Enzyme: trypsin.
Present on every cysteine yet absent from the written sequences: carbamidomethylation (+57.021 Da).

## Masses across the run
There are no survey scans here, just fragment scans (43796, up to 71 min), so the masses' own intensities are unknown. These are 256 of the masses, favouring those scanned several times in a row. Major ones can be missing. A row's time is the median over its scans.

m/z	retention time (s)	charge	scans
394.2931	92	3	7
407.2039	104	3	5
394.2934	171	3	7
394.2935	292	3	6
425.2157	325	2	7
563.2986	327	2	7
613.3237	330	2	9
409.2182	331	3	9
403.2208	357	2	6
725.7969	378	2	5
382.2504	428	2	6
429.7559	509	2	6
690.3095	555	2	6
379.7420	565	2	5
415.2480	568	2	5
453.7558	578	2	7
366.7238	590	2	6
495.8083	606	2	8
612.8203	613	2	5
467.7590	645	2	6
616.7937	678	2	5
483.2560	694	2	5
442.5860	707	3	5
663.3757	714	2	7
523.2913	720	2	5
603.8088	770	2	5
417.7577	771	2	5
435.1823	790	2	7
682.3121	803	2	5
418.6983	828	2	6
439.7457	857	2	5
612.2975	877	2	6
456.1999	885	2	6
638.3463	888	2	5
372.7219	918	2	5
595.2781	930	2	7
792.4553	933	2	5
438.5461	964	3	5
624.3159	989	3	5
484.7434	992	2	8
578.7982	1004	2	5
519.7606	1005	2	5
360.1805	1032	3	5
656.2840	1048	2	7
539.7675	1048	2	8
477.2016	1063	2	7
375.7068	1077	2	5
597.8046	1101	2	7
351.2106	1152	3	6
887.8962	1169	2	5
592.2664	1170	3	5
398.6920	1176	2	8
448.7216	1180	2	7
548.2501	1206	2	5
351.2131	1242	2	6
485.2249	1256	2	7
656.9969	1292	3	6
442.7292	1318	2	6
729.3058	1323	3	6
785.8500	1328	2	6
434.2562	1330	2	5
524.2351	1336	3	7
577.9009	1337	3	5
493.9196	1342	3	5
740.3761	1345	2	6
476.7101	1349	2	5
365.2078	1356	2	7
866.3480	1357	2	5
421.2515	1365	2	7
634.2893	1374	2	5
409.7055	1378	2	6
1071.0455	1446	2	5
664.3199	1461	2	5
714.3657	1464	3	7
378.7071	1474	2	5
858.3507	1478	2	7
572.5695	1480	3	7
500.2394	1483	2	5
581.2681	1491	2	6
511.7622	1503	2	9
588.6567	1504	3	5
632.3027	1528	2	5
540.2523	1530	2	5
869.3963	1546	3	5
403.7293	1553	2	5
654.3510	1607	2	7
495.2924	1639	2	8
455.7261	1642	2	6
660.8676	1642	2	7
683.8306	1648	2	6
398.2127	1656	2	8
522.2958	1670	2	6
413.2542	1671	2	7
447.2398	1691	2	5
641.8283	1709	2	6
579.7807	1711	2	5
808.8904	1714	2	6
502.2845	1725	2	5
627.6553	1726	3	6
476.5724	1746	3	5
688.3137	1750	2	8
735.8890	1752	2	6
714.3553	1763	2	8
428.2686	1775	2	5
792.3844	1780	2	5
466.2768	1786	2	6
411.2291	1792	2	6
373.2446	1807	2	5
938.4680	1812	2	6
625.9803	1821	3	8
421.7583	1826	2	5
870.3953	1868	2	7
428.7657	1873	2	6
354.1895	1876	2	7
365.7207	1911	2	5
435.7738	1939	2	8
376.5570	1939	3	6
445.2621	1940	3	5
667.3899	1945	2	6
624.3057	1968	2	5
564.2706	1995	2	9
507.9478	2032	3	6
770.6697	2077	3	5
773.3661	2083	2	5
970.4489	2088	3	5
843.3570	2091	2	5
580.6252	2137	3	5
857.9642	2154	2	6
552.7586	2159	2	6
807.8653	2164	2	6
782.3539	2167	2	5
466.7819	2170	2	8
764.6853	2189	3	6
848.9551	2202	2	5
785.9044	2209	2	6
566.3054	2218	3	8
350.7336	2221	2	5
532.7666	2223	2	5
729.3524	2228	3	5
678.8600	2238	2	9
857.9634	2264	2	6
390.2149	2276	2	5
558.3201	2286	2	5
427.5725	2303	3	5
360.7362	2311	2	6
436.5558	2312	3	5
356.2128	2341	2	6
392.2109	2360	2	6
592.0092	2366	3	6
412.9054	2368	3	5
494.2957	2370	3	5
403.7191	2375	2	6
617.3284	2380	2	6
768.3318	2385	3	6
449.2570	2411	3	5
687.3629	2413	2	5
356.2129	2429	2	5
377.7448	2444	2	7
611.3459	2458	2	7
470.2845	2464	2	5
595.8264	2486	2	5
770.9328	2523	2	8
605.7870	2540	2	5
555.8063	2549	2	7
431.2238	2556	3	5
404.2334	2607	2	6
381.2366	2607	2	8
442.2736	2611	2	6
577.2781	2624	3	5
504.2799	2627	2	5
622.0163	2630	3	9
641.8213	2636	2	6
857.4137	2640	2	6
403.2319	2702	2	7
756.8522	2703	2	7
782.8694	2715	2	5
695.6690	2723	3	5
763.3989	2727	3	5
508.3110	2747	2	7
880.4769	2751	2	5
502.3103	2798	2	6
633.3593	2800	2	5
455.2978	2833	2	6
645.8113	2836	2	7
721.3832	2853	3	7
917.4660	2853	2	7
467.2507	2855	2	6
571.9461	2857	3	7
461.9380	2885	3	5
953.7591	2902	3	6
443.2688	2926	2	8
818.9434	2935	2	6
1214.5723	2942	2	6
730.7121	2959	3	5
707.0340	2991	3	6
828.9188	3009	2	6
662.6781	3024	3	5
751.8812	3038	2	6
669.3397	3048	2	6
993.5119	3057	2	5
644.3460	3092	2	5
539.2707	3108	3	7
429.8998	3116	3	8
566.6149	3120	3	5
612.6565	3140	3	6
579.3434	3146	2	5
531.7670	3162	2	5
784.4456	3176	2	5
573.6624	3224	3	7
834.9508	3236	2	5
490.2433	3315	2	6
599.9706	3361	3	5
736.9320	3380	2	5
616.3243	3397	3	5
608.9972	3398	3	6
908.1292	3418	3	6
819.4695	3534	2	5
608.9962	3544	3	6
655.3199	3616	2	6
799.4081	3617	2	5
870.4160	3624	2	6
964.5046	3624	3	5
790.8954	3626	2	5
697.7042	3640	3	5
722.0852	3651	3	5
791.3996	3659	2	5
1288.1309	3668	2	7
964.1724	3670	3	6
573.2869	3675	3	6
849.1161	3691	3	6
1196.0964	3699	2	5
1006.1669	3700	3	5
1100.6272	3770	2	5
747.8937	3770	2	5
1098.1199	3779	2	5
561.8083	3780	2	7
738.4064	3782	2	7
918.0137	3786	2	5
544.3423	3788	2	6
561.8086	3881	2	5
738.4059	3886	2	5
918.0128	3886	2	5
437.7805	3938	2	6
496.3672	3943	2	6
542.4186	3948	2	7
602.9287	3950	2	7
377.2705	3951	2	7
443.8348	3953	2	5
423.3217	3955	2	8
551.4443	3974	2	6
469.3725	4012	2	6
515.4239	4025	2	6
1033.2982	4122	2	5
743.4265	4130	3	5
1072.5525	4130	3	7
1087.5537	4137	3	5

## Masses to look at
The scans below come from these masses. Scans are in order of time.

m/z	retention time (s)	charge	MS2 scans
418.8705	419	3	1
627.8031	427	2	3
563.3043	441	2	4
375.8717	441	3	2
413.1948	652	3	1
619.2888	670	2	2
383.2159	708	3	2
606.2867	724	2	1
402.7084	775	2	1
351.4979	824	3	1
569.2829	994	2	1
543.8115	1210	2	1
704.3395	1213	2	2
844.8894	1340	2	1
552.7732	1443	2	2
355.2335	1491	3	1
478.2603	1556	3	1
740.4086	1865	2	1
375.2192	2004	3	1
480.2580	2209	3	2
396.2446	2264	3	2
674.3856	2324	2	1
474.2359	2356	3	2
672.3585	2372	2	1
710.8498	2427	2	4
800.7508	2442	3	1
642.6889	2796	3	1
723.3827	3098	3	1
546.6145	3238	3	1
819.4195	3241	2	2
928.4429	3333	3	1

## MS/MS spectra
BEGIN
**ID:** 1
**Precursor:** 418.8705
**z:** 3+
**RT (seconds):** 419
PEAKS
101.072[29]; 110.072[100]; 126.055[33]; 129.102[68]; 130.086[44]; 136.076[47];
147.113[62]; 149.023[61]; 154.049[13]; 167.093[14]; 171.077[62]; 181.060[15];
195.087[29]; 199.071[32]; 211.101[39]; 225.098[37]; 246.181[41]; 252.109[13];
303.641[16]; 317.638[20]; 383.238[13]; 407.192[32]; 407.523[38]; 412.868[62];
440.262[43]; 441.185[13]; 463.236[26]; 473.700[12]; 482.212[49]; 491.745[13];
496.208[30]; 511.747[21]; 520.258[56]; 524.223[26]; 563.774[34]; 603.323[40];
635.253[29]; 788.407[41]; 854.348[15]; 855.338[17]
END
Interpretation: QSGGHGQYGHVK
Certainty: firm
Peak labels:
101.072,a1+
110.072,H immonium
129.102,y1-H2O+
130.086,y1-NH3+
136.076,Y immonium
147.113,y1+
167.093,internal GH-CO
195.087,internal GH
199.071,b2-NH3+
225.098,b5-H2O++
246.181,y2+
252.109,internal GGH
317.638,b7-H2O++
383.238,y3+
412.868,p-H2O+++
440.262,y4+
463.236,y8++
491.745,y9++
496.208,b10-H2O++
511.747,y10-NH3++
520.258,y10++
524.223,b6+
563.774,y11++
603.323,y5+
635.253,b7-NH3+
788.407,y7+
854.348,b9-H2O+
855.338,b9-NH3+

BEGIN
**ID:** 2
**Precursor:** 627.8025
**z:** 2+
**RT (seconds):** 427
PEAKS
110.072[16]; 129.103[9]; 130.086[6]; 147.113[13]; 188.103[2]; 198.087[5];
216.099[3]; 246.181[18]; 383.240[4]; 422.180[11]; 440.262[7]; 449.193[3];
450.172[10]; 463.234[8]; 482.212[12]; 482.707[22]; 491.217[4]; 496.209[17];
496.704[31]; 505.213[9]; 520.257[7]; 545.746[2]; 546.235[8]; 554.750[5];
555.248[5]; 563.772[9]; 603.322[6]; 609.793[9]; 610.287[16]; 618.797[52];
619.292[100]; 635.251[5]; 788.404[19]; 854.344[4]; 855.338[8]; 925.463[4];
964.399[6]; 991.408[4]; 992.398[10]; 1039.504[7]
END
The same neutral mass as scan 1, in a different charge state and at about the same time. The peaks in common include that scan's y2+, y3+, y4+, y5+, y7+, y8++, y10++ and y11++.
Interpretation: QSGGHGQYGHVK
Certainty: firm
Peak labels:
110.072,H immonium
129.103,y1-H2O+
130.086,y1-NH3+
147.113,y1+
188.103,a2+
198.087,b2-H2O+
216.099,b2+
246.181,y2+
383.240,y3+
440.262,y4+
449.193,b5-H2O+
450.172,b5-NH3+
463.234,y8++
496.209,b10-H2O++
496.704,b10-NH3++
505.213,b10++
520.257,y10++
545.746,b11-H2O++
546.235,b11-NH3++
554.750,b11++
555.248,b11++ isotope
563.772,y11++
603.322,y5+
618.797,p-H2O++
619.292,p-NH3++
635.251,b7-NH3+
788.404,y7+
855.338,b9-NH3+
925.463,y8+
991.408,b10-H2O+
992.398,b10-NH3+
1039.504,y10+

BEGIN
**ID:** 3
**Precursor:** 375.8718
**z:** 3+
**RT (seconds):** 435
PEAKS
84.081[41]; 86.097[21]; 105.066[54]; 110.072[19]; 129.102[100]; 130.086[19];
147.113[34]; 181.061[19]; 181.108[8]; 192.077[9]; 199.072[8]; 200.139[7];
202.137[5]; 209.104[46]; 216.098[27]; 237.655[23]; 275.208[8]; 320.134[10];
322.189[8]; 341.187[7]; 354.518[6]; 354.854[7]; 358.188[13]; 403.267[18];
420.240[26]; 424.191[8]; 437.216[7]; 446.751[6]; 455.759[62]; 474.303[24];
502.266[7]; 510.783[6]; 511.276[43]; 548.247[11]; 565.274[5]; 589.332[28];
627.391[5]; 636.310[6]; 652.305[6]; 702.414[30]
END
Interpretation: SQAHIDAGAKK
Certainty: fair
Other possibilities: SQAHLDAGAKK - speculative
These differ only by I and L, which have the same mass.
Peak labels (top candidate):
84.081,K-NH3 immonium
86.097,L/I immonium
110.072,H immonium
129.102,y1-H2O+
130.086,y1-NH3+
147.113,y1+
181.108,internal AH-CO
199.072,b2-NH3+
200.139,internal AK
202.137,y4++
209.104,internal AH
216.098,b2+
237.655,y5++
275.208,y2+
322.189,internal AHI
403.267,y4+
420.240,y8++
424.191,b4+
437.216,internal AHID
446.751,y9-H2O++
455.759,y9++
474.303,y5+
510.783,y10-H2O++
511.276,y10-NH3++
589.332,y6+
652.305,b6+
702.414,y7+

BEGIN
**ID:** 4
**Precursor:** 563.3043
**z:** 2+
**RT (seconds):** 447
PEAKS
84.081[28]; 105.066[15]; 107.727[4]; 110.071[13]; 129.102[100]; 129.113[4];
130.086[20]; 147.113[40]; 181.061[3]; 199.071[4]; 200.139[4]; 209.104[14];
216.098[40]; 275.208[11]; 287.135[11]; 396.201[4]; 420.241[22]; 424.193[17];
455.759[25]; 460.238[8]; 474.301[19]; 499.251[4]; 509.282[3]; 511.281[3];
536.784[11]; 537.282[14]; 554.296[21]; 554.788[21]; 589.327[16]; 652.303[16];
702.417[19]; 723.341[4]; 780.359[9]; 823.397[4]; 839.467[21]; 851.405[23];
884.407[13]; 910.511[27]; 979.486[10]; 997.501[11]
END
Interpretation: SQAHIDAGAKK
Certainty: fair
Other possibilities: SQAHLDAGAKK - speculative
These differ only by I and L, which have the same mass.
Peak labels (top candidate):
84.081,K-NH3 immonium
110.071,H immonium
129.102,y1-H2O+
130.086,y1-NH3+
147.113,y1+
199.071,b2-NH3+
200.139,internal AK
209.104,internal AH
216.098,b2+
275.208,y2+
287.135,b3+
396.201,a4+
420.241,y8++
424.193,b4+
455.759,y9++
474.301,y5+
509.282,a5+
511.281,y10-NH3++
537.282,b5+
554.296,p-H2O++
554.788,p-NH3++
589.327,y6+
652.303,b6+
702.417,y7+
723.341,b7+
780.359,b8+
839.467,y8+
851.405,b9+
910.511,y9+
979.486,b10+

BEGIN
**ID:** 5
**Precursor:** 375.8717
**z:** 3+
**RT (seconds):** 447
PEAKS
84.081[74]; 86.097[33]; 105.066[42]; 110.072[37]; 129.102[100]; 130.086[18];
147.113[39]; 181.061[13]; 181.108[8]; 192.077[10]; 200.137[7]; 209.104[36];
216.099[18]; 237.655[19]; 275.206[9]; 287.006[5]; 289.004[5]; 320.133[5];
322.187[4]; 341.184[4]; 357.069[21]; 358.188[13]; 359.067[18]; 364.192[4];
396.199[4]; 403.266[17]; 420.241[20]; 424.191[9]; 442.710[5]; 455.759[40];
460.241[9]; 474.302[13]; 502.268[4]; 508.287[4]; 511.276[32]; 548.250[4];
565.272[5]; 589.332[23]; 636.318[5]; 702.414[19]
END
Interpretation: SQAHIDAGAKK
Certainty: fair
Other possibilities: SQAHLDAGAKK - speculative
These differ only by I and L, which have the same mass.
Peak labels (top candidate):
84.081,K-NH3 immonium
86.097,L/I immonium
110.072,H immonium
129.102,y1-H2O+
130.086,y1-NH3+
147.113,y1+
181.108,internal AH-CO
200.137,internal AK
209.104,internal AH
216.099,b2+
237.655,y5++
275.206,y2+
322.187,internal AHI
396.199,a4+
403.266,y4+
420.241,y8++
424.191,b4+
455.759,y9++
474.302,y5+
511.276,y10-NH3++
589.332,y6+
702.414,y7+

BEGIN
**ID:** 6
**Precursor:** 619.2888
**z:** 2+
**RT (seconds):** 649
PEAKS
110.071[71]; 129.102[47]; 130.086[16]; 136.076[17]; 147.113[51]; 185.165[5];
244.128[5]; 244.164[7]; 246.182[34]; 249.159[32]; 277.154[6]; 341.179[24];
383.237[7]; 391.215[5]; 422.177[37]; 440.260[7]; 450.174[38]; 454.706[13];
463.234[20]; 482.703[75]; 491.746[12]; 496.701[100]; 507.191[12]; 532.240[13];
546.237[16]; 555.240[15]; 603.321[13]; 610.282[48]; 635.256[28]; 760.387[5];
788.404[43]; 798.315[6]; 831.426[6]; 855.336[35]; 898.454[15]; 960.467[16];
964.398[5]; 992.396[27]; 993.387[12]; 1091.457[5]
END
Relative to scan 1, this peptide measures about 17.03 Da lighter. The peaks in common include that scan's y1+, y2+, y3+, y4+, y5+, y7+, y8++ and y9++. Shifted by that mass: that scan's b6+ to 507.191.
Interpretation: (pyro)-QSGGHGQYGHVK
Certainty: firm
Peak labels:
110.071,H immonium
129.102,y1-H2O+
130.086,y1-NH3+
136.076,Y immonium
147.113,y1+
246.182,y2+
383.237,y3+
422.177,a5+
440.260,y4+
450.174,b5+
463.234,y8++
491.746,y9++
496.701,b10++
507.191,b6+
546.237,b11++
603.321,y5+
610.282,p-H2O++
635.256,b7+
788.404,y7+
798.315,b8+
855.336,b9+
964.398,a10+
992.396,b10+
1091.457,b11+

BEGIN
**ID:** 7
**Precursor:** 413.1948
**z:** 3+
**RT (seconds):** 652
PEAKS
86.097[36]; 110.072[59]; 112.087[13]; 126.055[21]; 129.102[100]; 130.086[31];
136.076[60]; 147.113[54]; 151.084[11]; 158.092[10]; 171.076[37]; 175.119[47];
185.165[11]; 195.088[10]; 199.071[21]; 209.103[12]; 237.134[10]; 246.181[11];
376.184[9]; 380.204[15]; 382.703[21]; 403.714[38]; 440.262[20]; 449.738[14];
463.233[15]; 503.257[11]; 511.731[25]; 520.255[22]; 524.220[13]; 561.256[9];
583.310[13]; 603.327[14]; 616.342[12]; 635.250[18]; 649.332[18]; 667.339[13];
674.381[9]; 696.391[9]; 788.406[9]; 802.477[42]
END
Same neutral mass as scan 6, at another charge and at about the same time. Shared peaks include that scan's b7+, y1+, y2+, y4+, y5+, y7+ and y8++.
Interpretation: (pyro)-QSGGHGQYGHVK
Certainty: firm
Peak labels:
110.072,H immonium
129.102,y1-H2O+
130.086,y1-NH3+
136.076,Y immonium
147.113,y1+
171.076,a2+
195.088,internal GH
199.071,b2+
237.134,internal HV
246.181,y2+
376.184,y11+++
440.262,y4+
463.233,y8++
520.255,y10++
603.327,y5+
635.250,b7+
788.406,y7+

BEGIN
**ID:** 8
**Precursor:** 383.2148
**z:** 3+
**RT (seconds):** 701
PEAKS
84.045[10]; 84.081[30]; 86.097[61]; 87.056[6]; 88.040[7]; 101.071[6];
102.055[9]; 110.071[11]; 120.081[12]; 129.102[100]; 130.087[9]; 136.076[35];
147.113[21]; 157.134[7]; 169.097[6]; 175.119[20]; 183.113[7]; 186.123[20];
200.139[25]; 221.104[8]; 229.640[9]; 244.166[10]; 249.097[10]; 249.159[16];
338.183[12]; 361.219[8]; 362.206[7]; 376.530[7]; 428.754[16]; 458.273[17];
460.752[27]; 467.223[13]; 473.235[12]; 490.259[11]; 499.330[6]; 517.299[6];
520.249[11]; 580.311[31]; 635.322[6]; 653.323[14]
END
Interpretation: NLGGIKDM(ox)KR
Certainty: good
Peak labels:
84.081,K-NH3 immonium
86.097,L/I immonium
87.056,a1+
88.040,D immonium
175.119,y1+
200.139,a2+
338.183,y5-H2O++
428.754,y8-CH4SO++
460.752,y8++
517.299,y9++

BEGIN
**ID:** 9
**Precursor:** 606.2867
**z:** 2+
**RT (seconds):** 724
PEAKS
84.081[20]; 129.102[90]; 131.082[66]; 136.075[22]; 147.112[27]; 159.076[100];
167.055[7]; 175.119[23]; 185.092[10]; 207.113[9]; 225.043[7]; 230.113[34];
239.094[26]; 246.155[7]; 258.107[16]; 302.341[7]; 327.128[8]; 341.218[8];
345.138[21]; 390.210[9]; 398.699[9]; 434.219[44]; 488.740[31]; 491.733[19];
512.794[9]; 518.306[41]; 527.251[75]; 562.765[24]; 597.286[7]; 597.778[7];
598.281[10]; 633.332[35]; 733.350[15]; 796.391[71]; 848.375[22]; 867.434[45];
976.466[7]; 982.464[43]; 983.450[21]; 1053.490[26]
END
Interpretation: SAADAYDKNTR
Certainty: firm
Peak labels:
84.081,K-NH3 immonium
131.082,a2+
136.075,Y immonium
159.076,b2+
175.119,y1+
230.113,b3+
258.107,internal AAD
327.128,b4-H2O+
345.138,b4+
390.210,y3+
398.699,y6++
434.219,y7++
491.733,y8++
518.306,y4+
527.251,y9++
562.765,y10++
597.286,p-H2O++
597.778,p-NH3++
598.281,p-NH3++ isotope
633.332,y5+
796.391,y6+
867.434,y7+
982.464,y8+
1053.490,y9+

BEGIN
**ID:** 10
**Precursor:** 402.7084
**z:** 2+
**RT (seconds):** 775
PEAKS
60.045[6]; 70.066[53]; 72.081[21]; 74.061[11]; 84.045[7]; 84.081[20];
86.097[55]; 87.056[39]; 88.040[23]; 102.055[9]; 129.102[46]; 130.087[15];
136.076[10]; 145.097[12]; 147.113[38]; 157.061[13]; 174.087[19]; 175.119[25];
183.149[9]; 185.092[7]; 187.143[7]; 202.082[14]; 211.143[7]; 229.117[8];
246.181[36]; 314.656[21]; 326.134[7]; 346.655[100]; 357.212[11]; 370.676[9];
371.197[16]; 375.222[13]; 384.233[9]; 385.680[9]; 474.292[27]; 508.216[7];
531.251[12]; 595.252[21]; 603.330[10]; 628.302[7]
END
Interpretation: NSEVEVK
Certainty: firm
Peak labels:
60.045,S immonium
72.081,V immonium
84.045,E-H2O immonium
84.081,K-NH3 immonium
87.056,a1+
102.055,E immonium
129.102,y1-H2O+
130.087,y1-NH3+
147.113,y1+
174.087,a2+
202.082,b2+
246.181,y2+
357.212,y3-H2O+
375.222,y3+
474.292,y4+
603.330,y5+

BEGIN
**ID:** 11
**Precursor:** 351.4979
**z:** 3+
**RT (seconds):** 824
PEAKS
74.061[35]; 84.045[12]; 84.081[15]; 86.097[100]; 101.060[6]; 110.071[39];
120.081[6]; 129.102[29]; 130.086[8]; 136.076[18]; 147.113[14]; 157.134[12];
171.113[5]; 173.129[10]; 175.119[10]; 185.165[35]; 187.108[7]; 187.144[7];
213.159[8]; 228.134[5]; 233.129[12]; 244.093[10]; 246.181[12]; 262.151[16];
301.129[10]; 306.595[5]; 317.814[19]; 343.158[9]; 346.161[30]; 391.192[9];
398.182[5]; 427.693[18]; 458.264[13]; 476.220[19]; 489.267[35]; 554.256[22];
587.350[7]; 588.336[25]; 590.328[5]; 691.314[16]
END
Interpretation: TPYHYESR
Certainty: firm
Peak labels:
74.061,a1+
84.045,E-H2O immonium
110.071,H immonium
136.076,Y immonium
171.113,a2+
175.119,y1+
262.151,y2+
317.814,y7+++
346.161,y5++
391.192,y3+
398.182,internal PYH
427.693,y6++
476.220,y7++
554.256,y4+
691.314,y5+

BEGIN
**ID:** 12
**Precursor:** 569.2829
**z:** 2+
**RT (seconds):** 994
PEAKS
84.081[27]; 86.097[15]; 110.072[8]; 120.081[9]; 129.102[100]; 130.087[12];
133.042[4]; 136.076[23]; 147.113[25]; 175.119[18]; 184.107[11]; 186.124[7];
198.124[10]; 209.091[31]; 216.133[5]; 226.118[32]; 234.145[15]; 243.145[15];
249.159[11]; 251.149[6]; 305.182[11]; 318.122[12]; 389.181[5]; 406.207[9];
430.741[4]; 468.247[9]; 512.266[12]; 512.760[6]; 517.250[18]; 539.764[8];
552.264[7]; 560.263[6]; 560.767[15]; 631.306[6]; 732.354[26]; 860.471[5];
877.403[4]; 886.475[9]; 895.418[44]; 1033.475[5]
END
Interpretation: NKYTYYASK
Certainty: firm
Peak labels:
84.081,K-NH3 immonium
129.102,y1-H2O+
130.087,y1-NH3+
136.076,Y immonium
147.113,y1+
216.133,y2-H2O+
226.118,b2-NH3+
234.145,y2+
243.145,b2+
305.182,y3+
389.181,b3-NH3+
406.207,b3+
468.247,y4+
560.767,p-NH3++
631.306,y5+
732.354,y6+
877.403,y7-H2O+
895.418,y7+

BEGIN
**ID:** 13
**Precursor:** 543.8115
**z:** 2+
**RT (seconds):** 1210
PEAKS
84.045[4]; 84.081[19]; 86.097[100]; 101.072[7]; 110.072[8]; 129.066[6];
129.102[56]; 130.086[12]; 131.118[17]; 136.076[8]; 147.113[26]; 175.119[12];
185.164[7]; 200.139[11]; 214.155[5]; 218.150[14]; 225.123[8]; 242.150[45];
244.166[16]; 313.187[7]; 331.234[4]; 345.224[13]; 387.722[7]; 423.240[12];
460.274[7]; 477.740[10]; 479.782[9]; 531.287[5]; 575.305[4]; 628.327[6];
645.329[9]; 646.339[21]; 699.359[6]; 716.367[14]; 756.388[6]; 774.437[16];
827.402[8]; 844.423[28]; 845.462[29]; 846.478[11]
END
Interpretation: GAIAKADELAK
Certainty: firm
Peak labels:
84.045,E-H2O immonium
84.081,K-NH3 immonium
86.097,L/I immonium
101.072,a2+
129.066,b2+
129.102,y1-H2O+
130.086,y1-NH3+
147.113,y1+
200.139,y2-H2O+
214.155,a3+
218.150,y2+
242.150,b3+
313.187,b4+
331.234,y3+
387.722,y7++
423.240,y8++
460.274,y4+
479.782,y9++
575.305,y5+
628.327,y6-H2O+
646.339,y6+
756.388,b8+
774.437,y7+
Probable co-eluting peptide: IQQANADGLR, charge 2, m/z 543.29; its peaks: y1+ 175.119, y3+ 345.224, y5+ 531.287, y6+ 645.329, y7+ 716.367, y8+ 844.423

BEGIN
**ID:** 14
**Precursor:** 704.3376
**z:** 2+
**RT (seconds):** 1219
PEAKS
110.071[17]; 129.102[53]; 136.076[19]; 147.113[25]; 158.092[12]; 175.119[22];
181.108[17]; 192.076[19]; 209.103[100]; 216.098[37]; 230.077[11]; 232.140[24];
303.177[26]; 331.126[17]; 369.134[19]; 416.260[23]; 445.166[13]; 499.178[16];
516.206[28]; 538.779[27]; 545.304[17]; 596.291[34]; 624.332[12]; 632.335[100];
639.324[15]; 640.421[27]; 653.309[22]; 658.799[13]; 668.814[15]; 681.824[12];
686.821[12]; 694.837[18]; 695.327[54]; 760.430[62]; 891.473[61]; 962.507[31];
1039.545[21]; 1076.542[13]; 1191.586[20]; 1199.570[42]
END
Interpretation: TNDNADADTKITK at M+1
Certainty: good
Peak labels:
129.102,y1-H2O+
147.113,y1+
216.098,b2+
331.126,b3+
445.166,b4+
499.178,b5-NH3+
516.206,b5+
538.779,y10++
596.291,y11++
653.309,y12++
694.837,p-H2O++
695.327,p-NH3++
891.473,y8+
962.507,y9+
1076.542,y10+
1191.586,y11+

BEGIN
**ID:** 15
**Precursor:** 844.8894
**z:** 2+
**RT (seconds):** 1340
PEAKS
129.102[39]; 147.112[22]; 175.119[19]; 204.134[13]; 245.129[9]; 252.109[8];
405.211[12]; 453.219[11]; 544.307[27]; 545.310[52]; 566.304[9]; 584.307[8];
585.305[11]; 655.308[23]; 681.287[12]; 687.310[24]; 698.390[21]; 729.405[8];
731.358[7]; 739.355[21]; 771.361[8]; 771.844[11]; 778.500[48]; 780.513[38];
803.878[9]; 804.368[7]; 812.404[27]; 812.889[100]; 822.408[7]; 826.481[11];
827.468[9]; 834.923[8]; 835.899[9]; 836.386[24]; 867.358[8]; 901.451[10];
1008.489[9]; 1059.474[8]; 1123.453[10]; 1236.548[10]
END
Interpretation: FPAHLQQADM(ox)ESNGK
Certainty: firm
Peak labels:
129.102,y1-H2O+
147.112,y1+
204.134,y2+
245.129,b2+
405.211,y4+
453.219,b4+
566.304,b5+
655.308,y12-CH4SO++
681.287,y6+
687.310,y12++
739.355,y14-CH4SO++
771.361,y14++
771.844,b14++
812.889,p-CH4SO++
835.899,p-H2O++
836.386,p-NH3++
867.358,y8+
1008.489,b9+
1059.474,y10-CH4SO+
1123.453,y10+
1236.548,y11+

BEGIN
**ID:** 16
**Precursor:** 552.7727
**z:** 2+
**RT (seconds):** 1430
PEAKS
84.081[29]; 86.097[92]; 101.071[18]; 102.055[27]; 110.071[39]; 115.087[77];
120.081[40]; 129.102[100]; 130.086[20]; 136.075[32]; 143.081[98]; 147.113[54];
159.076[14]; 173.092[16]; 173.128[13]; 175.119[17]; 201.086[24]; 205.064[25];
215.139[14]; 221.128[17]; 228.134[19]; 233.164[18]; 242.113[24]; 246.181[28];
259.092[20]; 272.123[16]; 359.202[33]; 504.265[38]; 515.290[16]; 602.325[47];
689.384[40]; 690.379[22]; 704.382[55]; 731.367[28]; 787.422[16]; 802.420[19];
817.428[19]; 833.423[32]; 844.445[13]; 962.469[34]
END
Interpretation: AAEESIEEVK
Certainty: firm
Peak labels:
84.081,K-NH3 immonium
86.097,L/I immonium
102.055,E immonium
115.087,a2+
129.102,y1-H2O+
130.086,y1-NH3+
143.081,b2+
147.113,y1+
173.092,internal AE-CO
201.086,internal AE
246.181,y2+
259.092,internal EE
272.123,b3+
504.265,y4+
704.382,y6+
833.423,y7+
962.469,y8+
Probable co-eluting peptide: ASTLESGVPSR, charge 2, m/z 552.29; its peaks: b2+ 159.076, y1+ 175.119, y3+ 359.202, y5+ 515.290, y6+ 602.325, y7+ 731.367

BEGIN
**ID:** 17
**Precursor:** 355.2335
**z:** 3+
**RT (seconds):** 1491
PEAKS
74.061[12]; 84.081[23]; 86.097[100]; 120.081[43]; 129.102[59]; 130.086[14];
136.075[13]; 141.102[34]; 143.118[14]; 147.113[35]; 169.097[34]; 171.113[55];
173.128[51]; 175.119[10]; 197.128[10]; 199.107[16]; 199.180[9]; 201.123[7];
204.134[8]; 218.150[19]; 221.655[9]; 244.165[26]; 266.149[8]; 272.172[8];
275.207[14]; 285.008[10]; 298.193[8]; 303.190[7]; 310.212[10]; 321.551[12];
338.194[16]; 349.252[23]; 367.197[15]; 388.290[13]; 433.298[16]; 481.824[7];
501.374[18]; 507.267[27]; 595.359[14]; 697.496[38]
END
Interpretation: TPPAPVLIKK
Certainty: firm
Peak labels:
74.061,y1++
84.081,K-NH3 immonium
86.097,L/I immonium
129.102,y1-H2O+
130.086,y1-NH3+
141.102,internal PA-CO
147.113,y1+
169.097,internal PA
171.113,a2+
197.128,internal PV
199.107,b2+
266.149,internal PPA
275.207,y2+
310.212,internal PVL
321.551,y9+++
349.252,y6++
367.197,b4+
388.290,y3+
433.298,y8++
481.824,y9++
501.374,y4+
697.496,y6+

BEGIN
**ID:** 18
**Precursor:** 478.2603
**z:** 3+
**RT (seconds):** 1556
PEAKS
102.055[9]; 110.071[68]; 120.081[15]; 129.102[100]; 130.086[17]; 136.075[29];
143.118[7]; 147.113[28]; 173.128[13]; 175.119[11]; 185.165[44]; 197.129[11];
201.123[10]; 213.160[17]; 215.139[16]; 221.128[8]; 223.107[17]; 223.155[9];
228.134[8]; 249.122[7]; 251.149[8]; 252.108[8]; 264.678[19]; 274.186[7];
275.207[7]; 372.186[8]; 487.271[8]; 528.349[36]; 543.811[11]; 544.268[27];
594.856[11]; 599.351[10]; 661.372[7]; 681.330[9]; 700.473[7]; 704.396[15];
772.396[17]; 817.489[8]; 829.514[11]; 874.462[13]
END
Interpretation: KYTFLVHPDANK
Certainty: good
Peak labels:
110.071,H immonium
120.081,F immonium
129.102,y1-H2O+
130.086,y1-NH3+
136.075,Y immonium
147.113,y1+
544.268,y5+
681.330,y6+

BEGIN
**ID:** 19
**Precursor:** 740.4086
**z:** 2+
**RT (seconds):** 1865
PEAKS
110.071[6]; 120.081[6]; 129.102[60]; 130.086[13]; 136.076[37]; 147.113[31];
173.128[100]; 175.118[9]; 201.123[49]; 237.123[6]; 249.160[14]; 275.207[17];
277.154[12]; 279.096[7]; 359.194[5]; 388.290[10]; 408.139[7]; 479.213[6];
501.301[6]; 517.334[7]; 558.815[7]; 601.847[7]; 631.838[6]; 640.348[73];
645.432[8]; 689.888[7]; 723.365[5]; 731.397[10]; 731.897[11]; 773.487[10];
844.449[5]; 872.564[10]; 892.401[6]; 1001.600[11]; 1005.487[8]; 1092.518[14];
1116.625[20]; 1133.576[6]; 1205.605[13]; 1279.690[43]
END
Interpretation: TVYDEVQKEIKK
Certainty: firm
Peak labels:
129.102,y1-H2O+
130.086,y1-NH3+
136.076,Y immonium
147.113,y1+
173.128,a2+
201.123,b2+
275.207,y2+
279.096,internal YD
388.290,y3+
408.139,internal YDE
479.213,b4+
501.301,y8++
517.334,y4+
558.815,y9++
631.838,y10-NH3++
640.348,y10++
645.432,y5+
689.888,y11++
731.397,p-H2O++
731.897,p-NH3++
773.487,y6+
872.564,y7+
1001.600,y8+
1092.518,b9+
1116.625,y9+
1205.605,b10+
1279.690,y10+

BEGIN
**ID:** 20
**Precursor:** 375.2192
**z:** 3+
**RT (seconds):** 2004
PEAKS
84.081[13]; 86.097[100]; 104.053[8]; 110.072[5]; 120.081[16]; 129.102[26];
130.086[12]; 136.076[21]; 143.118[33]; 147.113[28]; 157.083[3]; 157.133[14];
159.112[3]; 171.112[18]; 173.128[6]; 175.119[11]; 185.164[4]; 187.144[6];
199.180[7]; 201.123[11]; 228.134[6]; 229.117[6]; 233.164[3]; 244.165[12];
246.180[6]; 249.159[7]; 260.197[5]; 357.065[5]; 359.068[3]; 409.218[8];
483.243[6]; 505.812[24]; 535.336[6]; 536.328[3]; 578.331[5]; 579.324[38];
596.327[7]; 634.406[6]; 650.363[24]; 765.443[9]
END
Interpretation: AIDLIIHNGR at M+2
Certainty: speculative
Peak labels:
86.097,L/I immonium
110.072,H immonium
157.133,a2+
175.119,y1+
483.243,y4+
596.327,y5+

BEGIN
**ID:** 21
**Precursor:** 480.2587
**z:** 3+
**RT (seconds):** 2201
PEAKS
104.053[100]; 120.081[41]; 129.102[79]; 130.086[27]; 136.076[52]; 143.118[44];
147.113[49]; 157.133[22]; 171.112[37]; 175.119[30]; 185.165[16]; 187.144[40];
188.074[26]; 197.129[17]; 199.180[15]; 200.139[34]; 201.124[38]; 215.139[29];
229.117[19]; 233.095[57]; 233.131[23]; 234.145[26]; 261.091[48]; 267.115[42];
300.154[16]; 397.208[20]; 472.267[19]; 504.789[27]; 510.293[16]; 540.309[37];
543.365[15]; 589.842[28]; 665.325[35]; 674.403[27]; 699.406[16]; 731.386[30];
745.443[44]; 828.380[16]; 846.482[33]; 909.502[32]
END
Interpretation: MEVAVGDKVIYSK
Certainty: firm
Peak labels:
104.053,M immonium
129.102,y1-H2O+
130.086,y1-NH3+
136.076,Y immonium
147.113,y1+
233.095,a2+
234.145,y2+
261.091,b2+
300.154,internal EVA
397.208,y3+
504.789,y9++
510.293,y4+
540.309,y10++
589.842,y11++
909.502,y8+

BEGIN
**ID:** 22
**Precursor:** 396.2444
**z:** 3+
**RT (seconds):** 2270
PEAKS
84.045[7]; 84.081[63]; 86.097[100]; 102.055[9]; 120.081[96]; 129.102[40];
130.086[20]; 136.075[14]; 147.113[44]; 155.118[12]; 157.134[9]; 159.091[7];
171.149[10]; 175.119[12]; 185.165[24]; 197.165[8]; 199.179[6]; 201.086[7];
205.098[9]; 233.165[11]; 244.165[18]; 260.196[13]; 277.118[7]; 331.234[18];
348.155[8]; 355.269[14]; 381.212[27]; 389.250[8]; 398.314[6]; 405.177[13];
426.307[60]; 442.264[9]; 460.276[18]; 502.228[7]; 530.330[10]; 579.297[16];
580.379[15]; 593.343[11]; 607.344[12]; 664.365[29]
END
Interpretation: KLLAPGFEAIK
Certainty: firm
Peak labels:
84.045,E-H2O immonium
84.081,K-NH3 immonium
86.097,L/I immonium
102.055,E immonium
120.081,F immonium
129.102,y1-H2O+
130.086,y1-NH3+
147.113,y1+
201.086,internal EA
205.098,internal GF
260.196,y2+
277.118,internal FE
331.234,y3+
348.155,internal FEA
355.269,b3+
381.212,y7++
398.314,a4+
405.177,internal GFEA
426.307,b4+
442.264,y4-H2O+
460.276,y4+
502.228,internal PGFEA
580.379,b6+
607.344,y5+
664.365,y6+

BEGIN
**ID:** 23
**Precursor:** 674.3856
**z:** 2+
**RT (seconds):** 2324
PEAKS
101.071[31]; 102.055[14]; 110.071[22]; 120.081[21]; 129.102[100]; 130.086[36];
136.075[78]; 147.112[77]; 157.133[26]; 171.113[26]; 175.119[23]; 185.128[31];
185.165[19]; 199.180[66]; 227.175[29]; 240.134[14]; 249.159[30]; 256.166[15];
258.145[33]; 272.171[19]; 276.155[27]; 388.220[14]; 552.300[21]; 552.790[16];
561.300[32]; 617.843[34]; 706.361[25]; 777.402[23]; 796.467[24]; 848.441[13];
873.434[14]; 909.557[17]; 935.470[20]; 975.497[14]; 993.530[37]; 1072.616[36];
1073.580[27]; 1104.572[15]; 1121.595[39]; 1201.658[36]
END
Interpretation: ILQGIRDLYEK
Certainty: firm
Peak labels:
101.071,Q immonium
102.055,E immonium
129.102,y1-H2O+
130.086,y1-NH3+
136.075,Y immonium
147.112,y1+
171.113,internal GI
199.180,a2+
227.175,b2+
258.145,y2-H2O+
276.155,y2+
552.300,y4+
552.790,y9-NH3++
561.300,y9++
617.843,y10++
796.467,b7+
909.557,b8+
993.530,y8+
1072.616,b9+
1104.572,y9-NH3+
1121.595,y9+
1201.658,b10+

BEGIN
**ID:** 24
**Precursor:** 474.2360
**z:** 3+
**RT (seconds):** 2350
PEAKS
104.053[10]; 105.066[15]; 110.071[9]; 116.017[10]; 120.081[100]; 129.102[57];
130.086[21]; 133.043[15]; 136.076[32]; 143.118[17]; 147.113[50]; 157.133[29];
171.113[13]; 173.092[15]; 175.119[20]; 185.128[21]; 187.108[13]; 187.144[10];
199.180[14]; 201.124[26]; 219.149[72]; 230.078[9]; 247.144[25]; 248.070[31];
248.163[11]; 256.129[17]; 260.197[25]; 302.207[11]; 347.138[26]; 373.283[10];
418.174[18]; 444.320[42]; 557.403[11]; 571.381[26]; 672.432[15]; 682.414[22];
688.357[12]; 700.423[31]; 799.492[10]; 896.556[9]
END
Interpretation: SCVACGNDIALIK
Certainty: firm
Peak labels:
129.102,y1-H2O+
130.086,y1-NH3+
133.043,C(cam) immonium
147.113,y1+
187.144,y3++
248.070,b2+
260.197,y2+
347.138,b3+
373.283,y3+
418.174,b4+
444.320,y4+
557.403,y5+
672.432,y6+

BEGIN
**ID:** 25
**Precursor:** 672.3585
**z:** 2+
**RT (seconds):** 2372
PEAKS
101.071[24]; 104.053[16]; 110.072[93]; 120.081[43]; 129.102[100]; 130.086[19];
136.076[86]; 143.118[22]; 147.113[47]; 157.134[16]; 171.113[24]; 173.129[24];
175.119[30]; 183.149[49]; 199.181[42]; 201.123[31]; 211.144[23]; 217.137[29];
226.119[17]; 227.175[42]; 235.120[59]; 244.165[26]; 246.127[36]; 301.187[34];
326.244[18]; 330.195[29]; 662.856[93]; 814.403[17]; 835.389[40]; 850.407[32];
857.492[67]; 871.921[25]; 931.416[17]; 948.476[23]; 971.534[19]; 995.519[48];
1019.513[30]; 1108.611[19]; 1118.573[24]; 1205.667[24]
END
Interpretation: HPIAAYEFLGPK at M+1
Certainty: firm
Peak labels:
110.072,H immonium
120.081,F immonium
129.102,y1-H2O+
130.086,y1-NH3+
136.076,Y immonium
143.118,internal LG-CO
147.113,y1+
171.113,internal LG
183.149,internal PI-CO
211.144,internal PI
235.120,b2+
244.165,y2+
301.187,y3+
330.195,b3-H2O+
662.856,p-H2O++
995.519,y9+
1108.611,y10+

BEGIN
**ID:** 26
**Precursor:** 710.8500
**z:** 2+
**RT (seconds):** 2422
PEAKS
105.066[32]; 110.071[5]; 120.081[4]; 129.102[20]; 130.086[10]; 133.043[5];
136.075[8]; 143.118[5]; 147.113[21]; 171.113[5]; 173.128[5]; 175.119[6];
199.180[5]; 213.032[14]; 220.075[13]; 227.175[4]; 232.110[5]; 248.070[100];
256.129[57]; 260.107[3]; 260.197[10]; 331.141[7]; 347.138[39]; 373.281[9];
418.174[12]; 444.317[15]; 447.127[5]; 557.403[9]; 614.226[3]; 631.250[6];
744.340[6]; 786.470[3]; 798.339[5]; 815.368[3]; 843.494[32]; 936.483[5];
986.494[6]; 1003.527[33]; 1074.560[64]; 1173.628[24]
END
Same neutral mass as scan 24, in a different charge state. The peaks in common include scan 24's b2+, b3+, b4+, y1+, y2+, y3+, y4+ and y5+.
Interpretation: SCVACGNDIALIK
Certainty: firm
Peak labels:
129.102,y1-H2O+
130.086,y1-NH3+
133.043,C(cam) immonium
143.118,internal VA-CO
147.113,y1+
171.113,internal VA
199.180,internal LI-CO
220.075,a2+
227.175,internal LI
232.110,internal CV-CO
248.070,b2+
260.107,internal CV
260.197,y2+
331.141,internal CVA
347.138,b3+
373.281,y3+
418.174,b4+
444.317,y4+
447.127,internal CGND
557.403,y5+
786.470,y7+
843.494,y8+
986.494,y9-NH3+
1003.527,y9+
1074.560,y10+
1173.628,y11+

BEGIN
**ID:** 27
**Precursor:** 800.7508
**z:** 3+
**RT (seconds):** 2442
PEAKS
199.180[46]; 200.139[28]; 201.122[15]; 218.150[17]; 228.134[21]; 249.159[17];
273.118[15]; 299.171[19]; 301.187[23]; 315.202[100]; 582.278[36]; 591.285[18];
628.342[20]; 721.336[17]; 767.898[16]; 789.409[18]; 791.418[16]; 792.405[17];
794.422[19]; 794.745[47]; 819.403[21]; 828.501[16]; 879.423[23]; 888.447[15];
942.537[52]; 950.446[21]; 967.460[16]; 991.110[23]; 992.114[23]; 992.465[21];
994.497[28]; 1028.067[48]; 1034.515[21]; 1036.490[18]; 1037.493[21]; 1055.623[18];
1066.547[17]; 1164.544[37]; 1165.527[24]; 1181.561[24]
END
Interpretation: QVAIHSAEMVDYLNNTGKIPAK at M+1
Certainty: firm
Peak labels:
200.139,a2+
201.122,y2-NH3+
218.150,y2+
228.134,b2+
273.118,internal NTG
299.171,b3+
315.202,y3+
582.278,b11-H2O++
591.285,b11++
794.745,p-NH3+++
819.403,b8-NH3+
828.501,y8+
942.537,y9+
950.446,b9-NH3+
967.460,b9+
994.497,y18++
1034.515,b19-NH3++
1055.623,y10+
1164.544,b11-NH3+
1181.561,b11+

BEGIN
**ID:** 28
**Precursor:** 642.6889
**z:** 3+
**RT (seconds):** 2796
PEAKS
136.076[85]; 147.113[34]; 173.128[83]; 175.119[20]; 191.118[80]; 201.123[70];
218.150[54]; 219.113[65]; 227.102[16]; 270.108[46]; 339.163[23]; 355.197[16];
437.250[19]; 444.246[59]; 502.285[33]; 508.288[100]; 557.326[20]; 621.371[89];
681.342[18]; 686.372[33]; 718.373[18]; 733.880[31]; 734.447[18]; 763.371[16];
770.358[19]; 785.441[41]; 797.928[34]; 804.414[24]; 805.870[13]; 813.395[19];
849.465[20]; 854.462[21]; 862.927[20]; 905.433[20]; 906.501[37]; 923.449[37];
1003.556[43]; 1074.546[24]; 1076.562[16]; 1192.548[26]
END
Interpretation: AFLKFDKYQVELPEAK
Certainty: good
Peak labels:
136.076,Y immonium
147.113,y1+
191.118,a2+
201.123,y2-NH3+
218.150,y2+
219.113,b2+
227.102,internal PE
444.246,y4+
557.326,y5+
686.372,y6+
733.880,y12++
785.441,y7+
797.928,y13++
854.462,y14++
1076.562,y9+

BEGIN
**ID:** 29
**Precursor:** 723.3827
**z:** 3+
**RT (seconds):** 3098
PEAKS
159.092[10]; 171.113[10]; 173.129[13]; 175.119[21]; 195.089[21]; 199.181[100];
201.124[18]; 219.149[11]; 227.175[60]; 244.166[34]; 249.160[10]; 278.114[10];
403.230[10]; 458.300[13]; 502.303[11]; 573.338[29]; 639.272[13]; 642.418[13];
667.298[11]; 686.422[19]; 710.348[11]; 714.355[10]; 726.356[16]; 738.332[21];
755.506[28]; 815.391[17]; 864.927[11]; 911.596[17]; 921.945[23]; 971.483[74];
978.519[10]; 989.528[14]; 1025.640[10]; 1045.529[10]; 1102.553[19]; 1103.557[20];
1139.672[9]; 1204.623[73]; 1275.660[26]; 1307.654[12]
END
Interpretation: IIVNVCGHAPEEYLAVVER
Certainty: good
Peak labels:
171.113,internal AV
175.119,y1+
195.089,internal GH
199.181,a2+
227.175,b2+
403.230,y3+
502.303,y4+
573.338,y5+
686.422,y6+
815.391,y14++
864.927,y15++
921.945,y16++
971.483,y17++
978.519,y8+
1204.623,y10+
1275.660,y11+

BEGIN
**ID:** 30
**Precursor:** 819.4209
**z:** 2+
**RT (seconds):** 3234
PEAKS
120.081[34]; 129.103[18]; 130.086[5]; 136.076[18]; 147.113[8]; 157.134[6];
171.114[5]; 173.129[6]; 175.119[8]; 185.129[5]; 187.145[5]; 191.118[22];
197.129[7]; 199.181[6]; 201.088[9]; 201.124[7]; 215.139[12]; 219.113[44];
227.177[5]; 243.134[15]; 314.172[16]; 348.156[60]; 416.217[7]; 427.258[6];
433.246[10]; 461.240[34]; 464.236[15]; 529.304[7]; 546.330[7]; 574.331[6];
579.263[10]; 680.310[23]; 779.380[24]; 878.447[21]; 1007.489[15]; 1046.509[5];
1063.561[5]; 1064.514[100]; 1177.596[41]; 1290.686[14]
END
Interpretation: FAELLGEVVTDSTEK
Certainty: firm
Peak labels:
120.081,F immonium
129.103,y1-H2O+
130.086,y1-NH3+
147.113,y1+
171.114,internal LG
173.129,internal VT-CO
191.118,a2+
199.181,internal LL-CO
201.088,internal AE
201.124,internal VT
215.139,internal EL-CO
219.113,b2+
227.177,internal LL
243.134,internal EL
314.172,internal AEL
348.156,b3+
427.258,internal AELL
433.246,a4+
461.240,b4+
464.236,y4+
579.263,y5+
680.310,y6+
779.380,y7+
878.447,y8+
1007.489,y9+
1046.509,y10-H2O+
1064.514,y10+
1177.596,y11+
1290.686,y12+

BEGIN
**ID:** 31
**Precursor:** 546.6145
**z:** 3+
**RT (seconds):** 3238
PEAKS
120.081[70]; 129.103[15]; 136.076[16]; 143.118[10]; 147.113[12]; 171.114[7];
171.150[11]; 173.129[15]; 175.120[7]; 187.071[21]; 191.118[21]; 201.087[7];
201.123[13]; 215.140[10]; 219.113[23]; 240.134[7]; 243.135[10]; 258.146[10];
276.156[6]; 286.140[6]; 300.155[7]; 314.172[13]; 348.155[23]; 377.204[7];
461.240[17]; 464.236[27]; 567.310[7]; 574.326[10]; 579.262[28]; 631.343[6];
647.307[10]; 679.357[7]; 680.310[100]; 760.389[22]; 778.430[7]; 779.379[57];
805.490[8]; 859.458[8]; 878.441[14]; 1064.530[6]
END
The same neutral mass as scan 30, at another charge and at about the same time. Recurring here: that scan's b3+, b4+, y1+, y4+, y5+, y6+, y7+ and y8+.
Interpretation: FAELLGEVVTDSTEK
Certainty: firm
Peak labels:
120.081,F immonium
129.103,y1-H2O+
143.118,internal LG-CO
147.113,y1+
171.114,internal LG
173.129,internal VT-CO
187.071,internal GE
191.118,a2+
201.087,internal AE
201.123,internal VT
215.140,internal EL-CO
219.113,b2+
243.135,internal EL
258.146,y2-H2O+
276.156,y2+
286.140,internal GEV
300.155,internal LGE
314.172,internal AEL
348.155,b3+
377.204,y3+
461.240,b4+
464.236,y4+
574.326,b5+
579.262,y5+
631.343,b6+
680.310,y6+
760.389,b7+
779.379,y7+
859.458,b8+
878.441,y8+

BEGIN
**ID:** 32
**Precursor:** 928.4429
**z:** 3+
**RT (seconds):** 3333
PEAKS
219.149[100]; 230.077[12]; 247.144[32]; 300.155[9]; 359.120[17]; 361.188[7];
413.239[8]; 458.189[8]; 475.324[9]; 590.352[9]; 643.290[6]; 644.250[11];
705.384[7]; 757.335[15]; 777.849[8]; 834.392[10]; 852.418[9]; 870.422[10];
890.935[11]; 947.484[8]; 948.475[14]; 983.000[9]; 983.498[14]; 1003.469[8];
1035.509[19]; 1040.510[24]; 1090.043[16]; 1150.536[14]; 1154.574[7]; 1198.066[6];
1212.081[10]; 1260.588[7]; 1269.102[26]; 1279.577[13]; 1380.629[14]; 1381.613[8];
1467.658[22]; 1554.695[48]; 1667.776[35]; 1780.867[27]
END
Interpretation: FVNDEVDAIILSSTEDSGWDDSLKK
Certainty: firm
Peak labels:
219.149,a2+
230.077,internal ND
247.144,b2+
300.155,internal DAI
359.120,internal NDE
361.188,b3+
413.239,internal DAII
458.189,internal VNDE
475.324,y4+
590.352,y5+
705.384,y6+
777.849,y14++
834.392,y15++
890.935,y16++
947.484,y17++
948.475,y8+
983.000,y18++
983.498,y18++ isotope
1003.469,b9+
1035.509,y9+
1040.510,y19++
1090.043,y20++
1150.536,y10+
1154.574,y21++
1212.081,y22++
1260.588,y23-NH3++
1269.102,y23++
1279.577,y11+
1380.629,y12+
1467.658,y13+
1554.695,y14+
1667.776,y15+
1780.867,y16+

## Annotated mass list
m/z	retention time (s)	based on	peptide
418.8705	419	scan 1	QSGGHGQYGHVK
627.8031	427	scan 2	QSGGHGQYGHVK
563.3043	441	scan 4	SQAHIDAGAKK (I or L uncertain)
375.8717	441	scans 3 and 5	SQAHIDAGAKK (I or L uncertain)
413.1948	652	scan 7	(pyro)-QSGGHGQYGHVK
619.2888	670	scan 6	(pyro)-QSGGHGQYGHVK
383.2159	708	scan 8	NLGGIKDM(ox)KR
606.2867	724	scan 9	SAADAYDKNTR
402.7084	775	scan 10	NSEVEVK
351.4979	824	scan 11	TPYHYESR
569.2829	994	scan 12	NKYTYYASK
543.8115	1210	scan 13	GAIAKADELAK
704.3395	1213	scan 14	TNDNADADTKITK at M+1
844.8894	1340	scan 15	FPAHLQQADM(ox)ESNGK
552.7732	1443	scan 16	AAEESIEEVK
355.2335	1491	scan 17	TPPAPVLIKK
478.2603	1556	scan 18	KYTFLVHPDANK
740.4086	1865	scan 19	TVYDEVQKEIKK
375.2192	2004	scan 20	AIDLIIHNGR at M+2 (only a guess)
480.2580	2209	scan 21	MEVAVGDKVIYSK
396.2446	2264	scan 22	KLLAPGFEAIK
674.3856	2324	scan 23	ILQGIRDLYEK
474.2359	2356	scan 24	SCVACGNDIALIK
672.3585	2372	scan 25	HPIAAYEFLGPK at M+1
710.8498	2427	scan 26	SCVACGNDIALIK
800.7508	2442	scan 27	QVAIHSAEMVDYLNNTGKIPAK at M+1
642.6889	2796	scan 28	AFLKFDKYQVELPEAK
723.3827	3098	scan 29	IIVNVCGHAPEEYLAVVER
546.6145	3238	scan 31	FAELLGEVVTDSTEK
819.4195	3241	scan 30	FAELLGEVVTDSTEK
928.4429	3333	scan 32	FVNDEVDAIILSSTEDSGWDDSLKK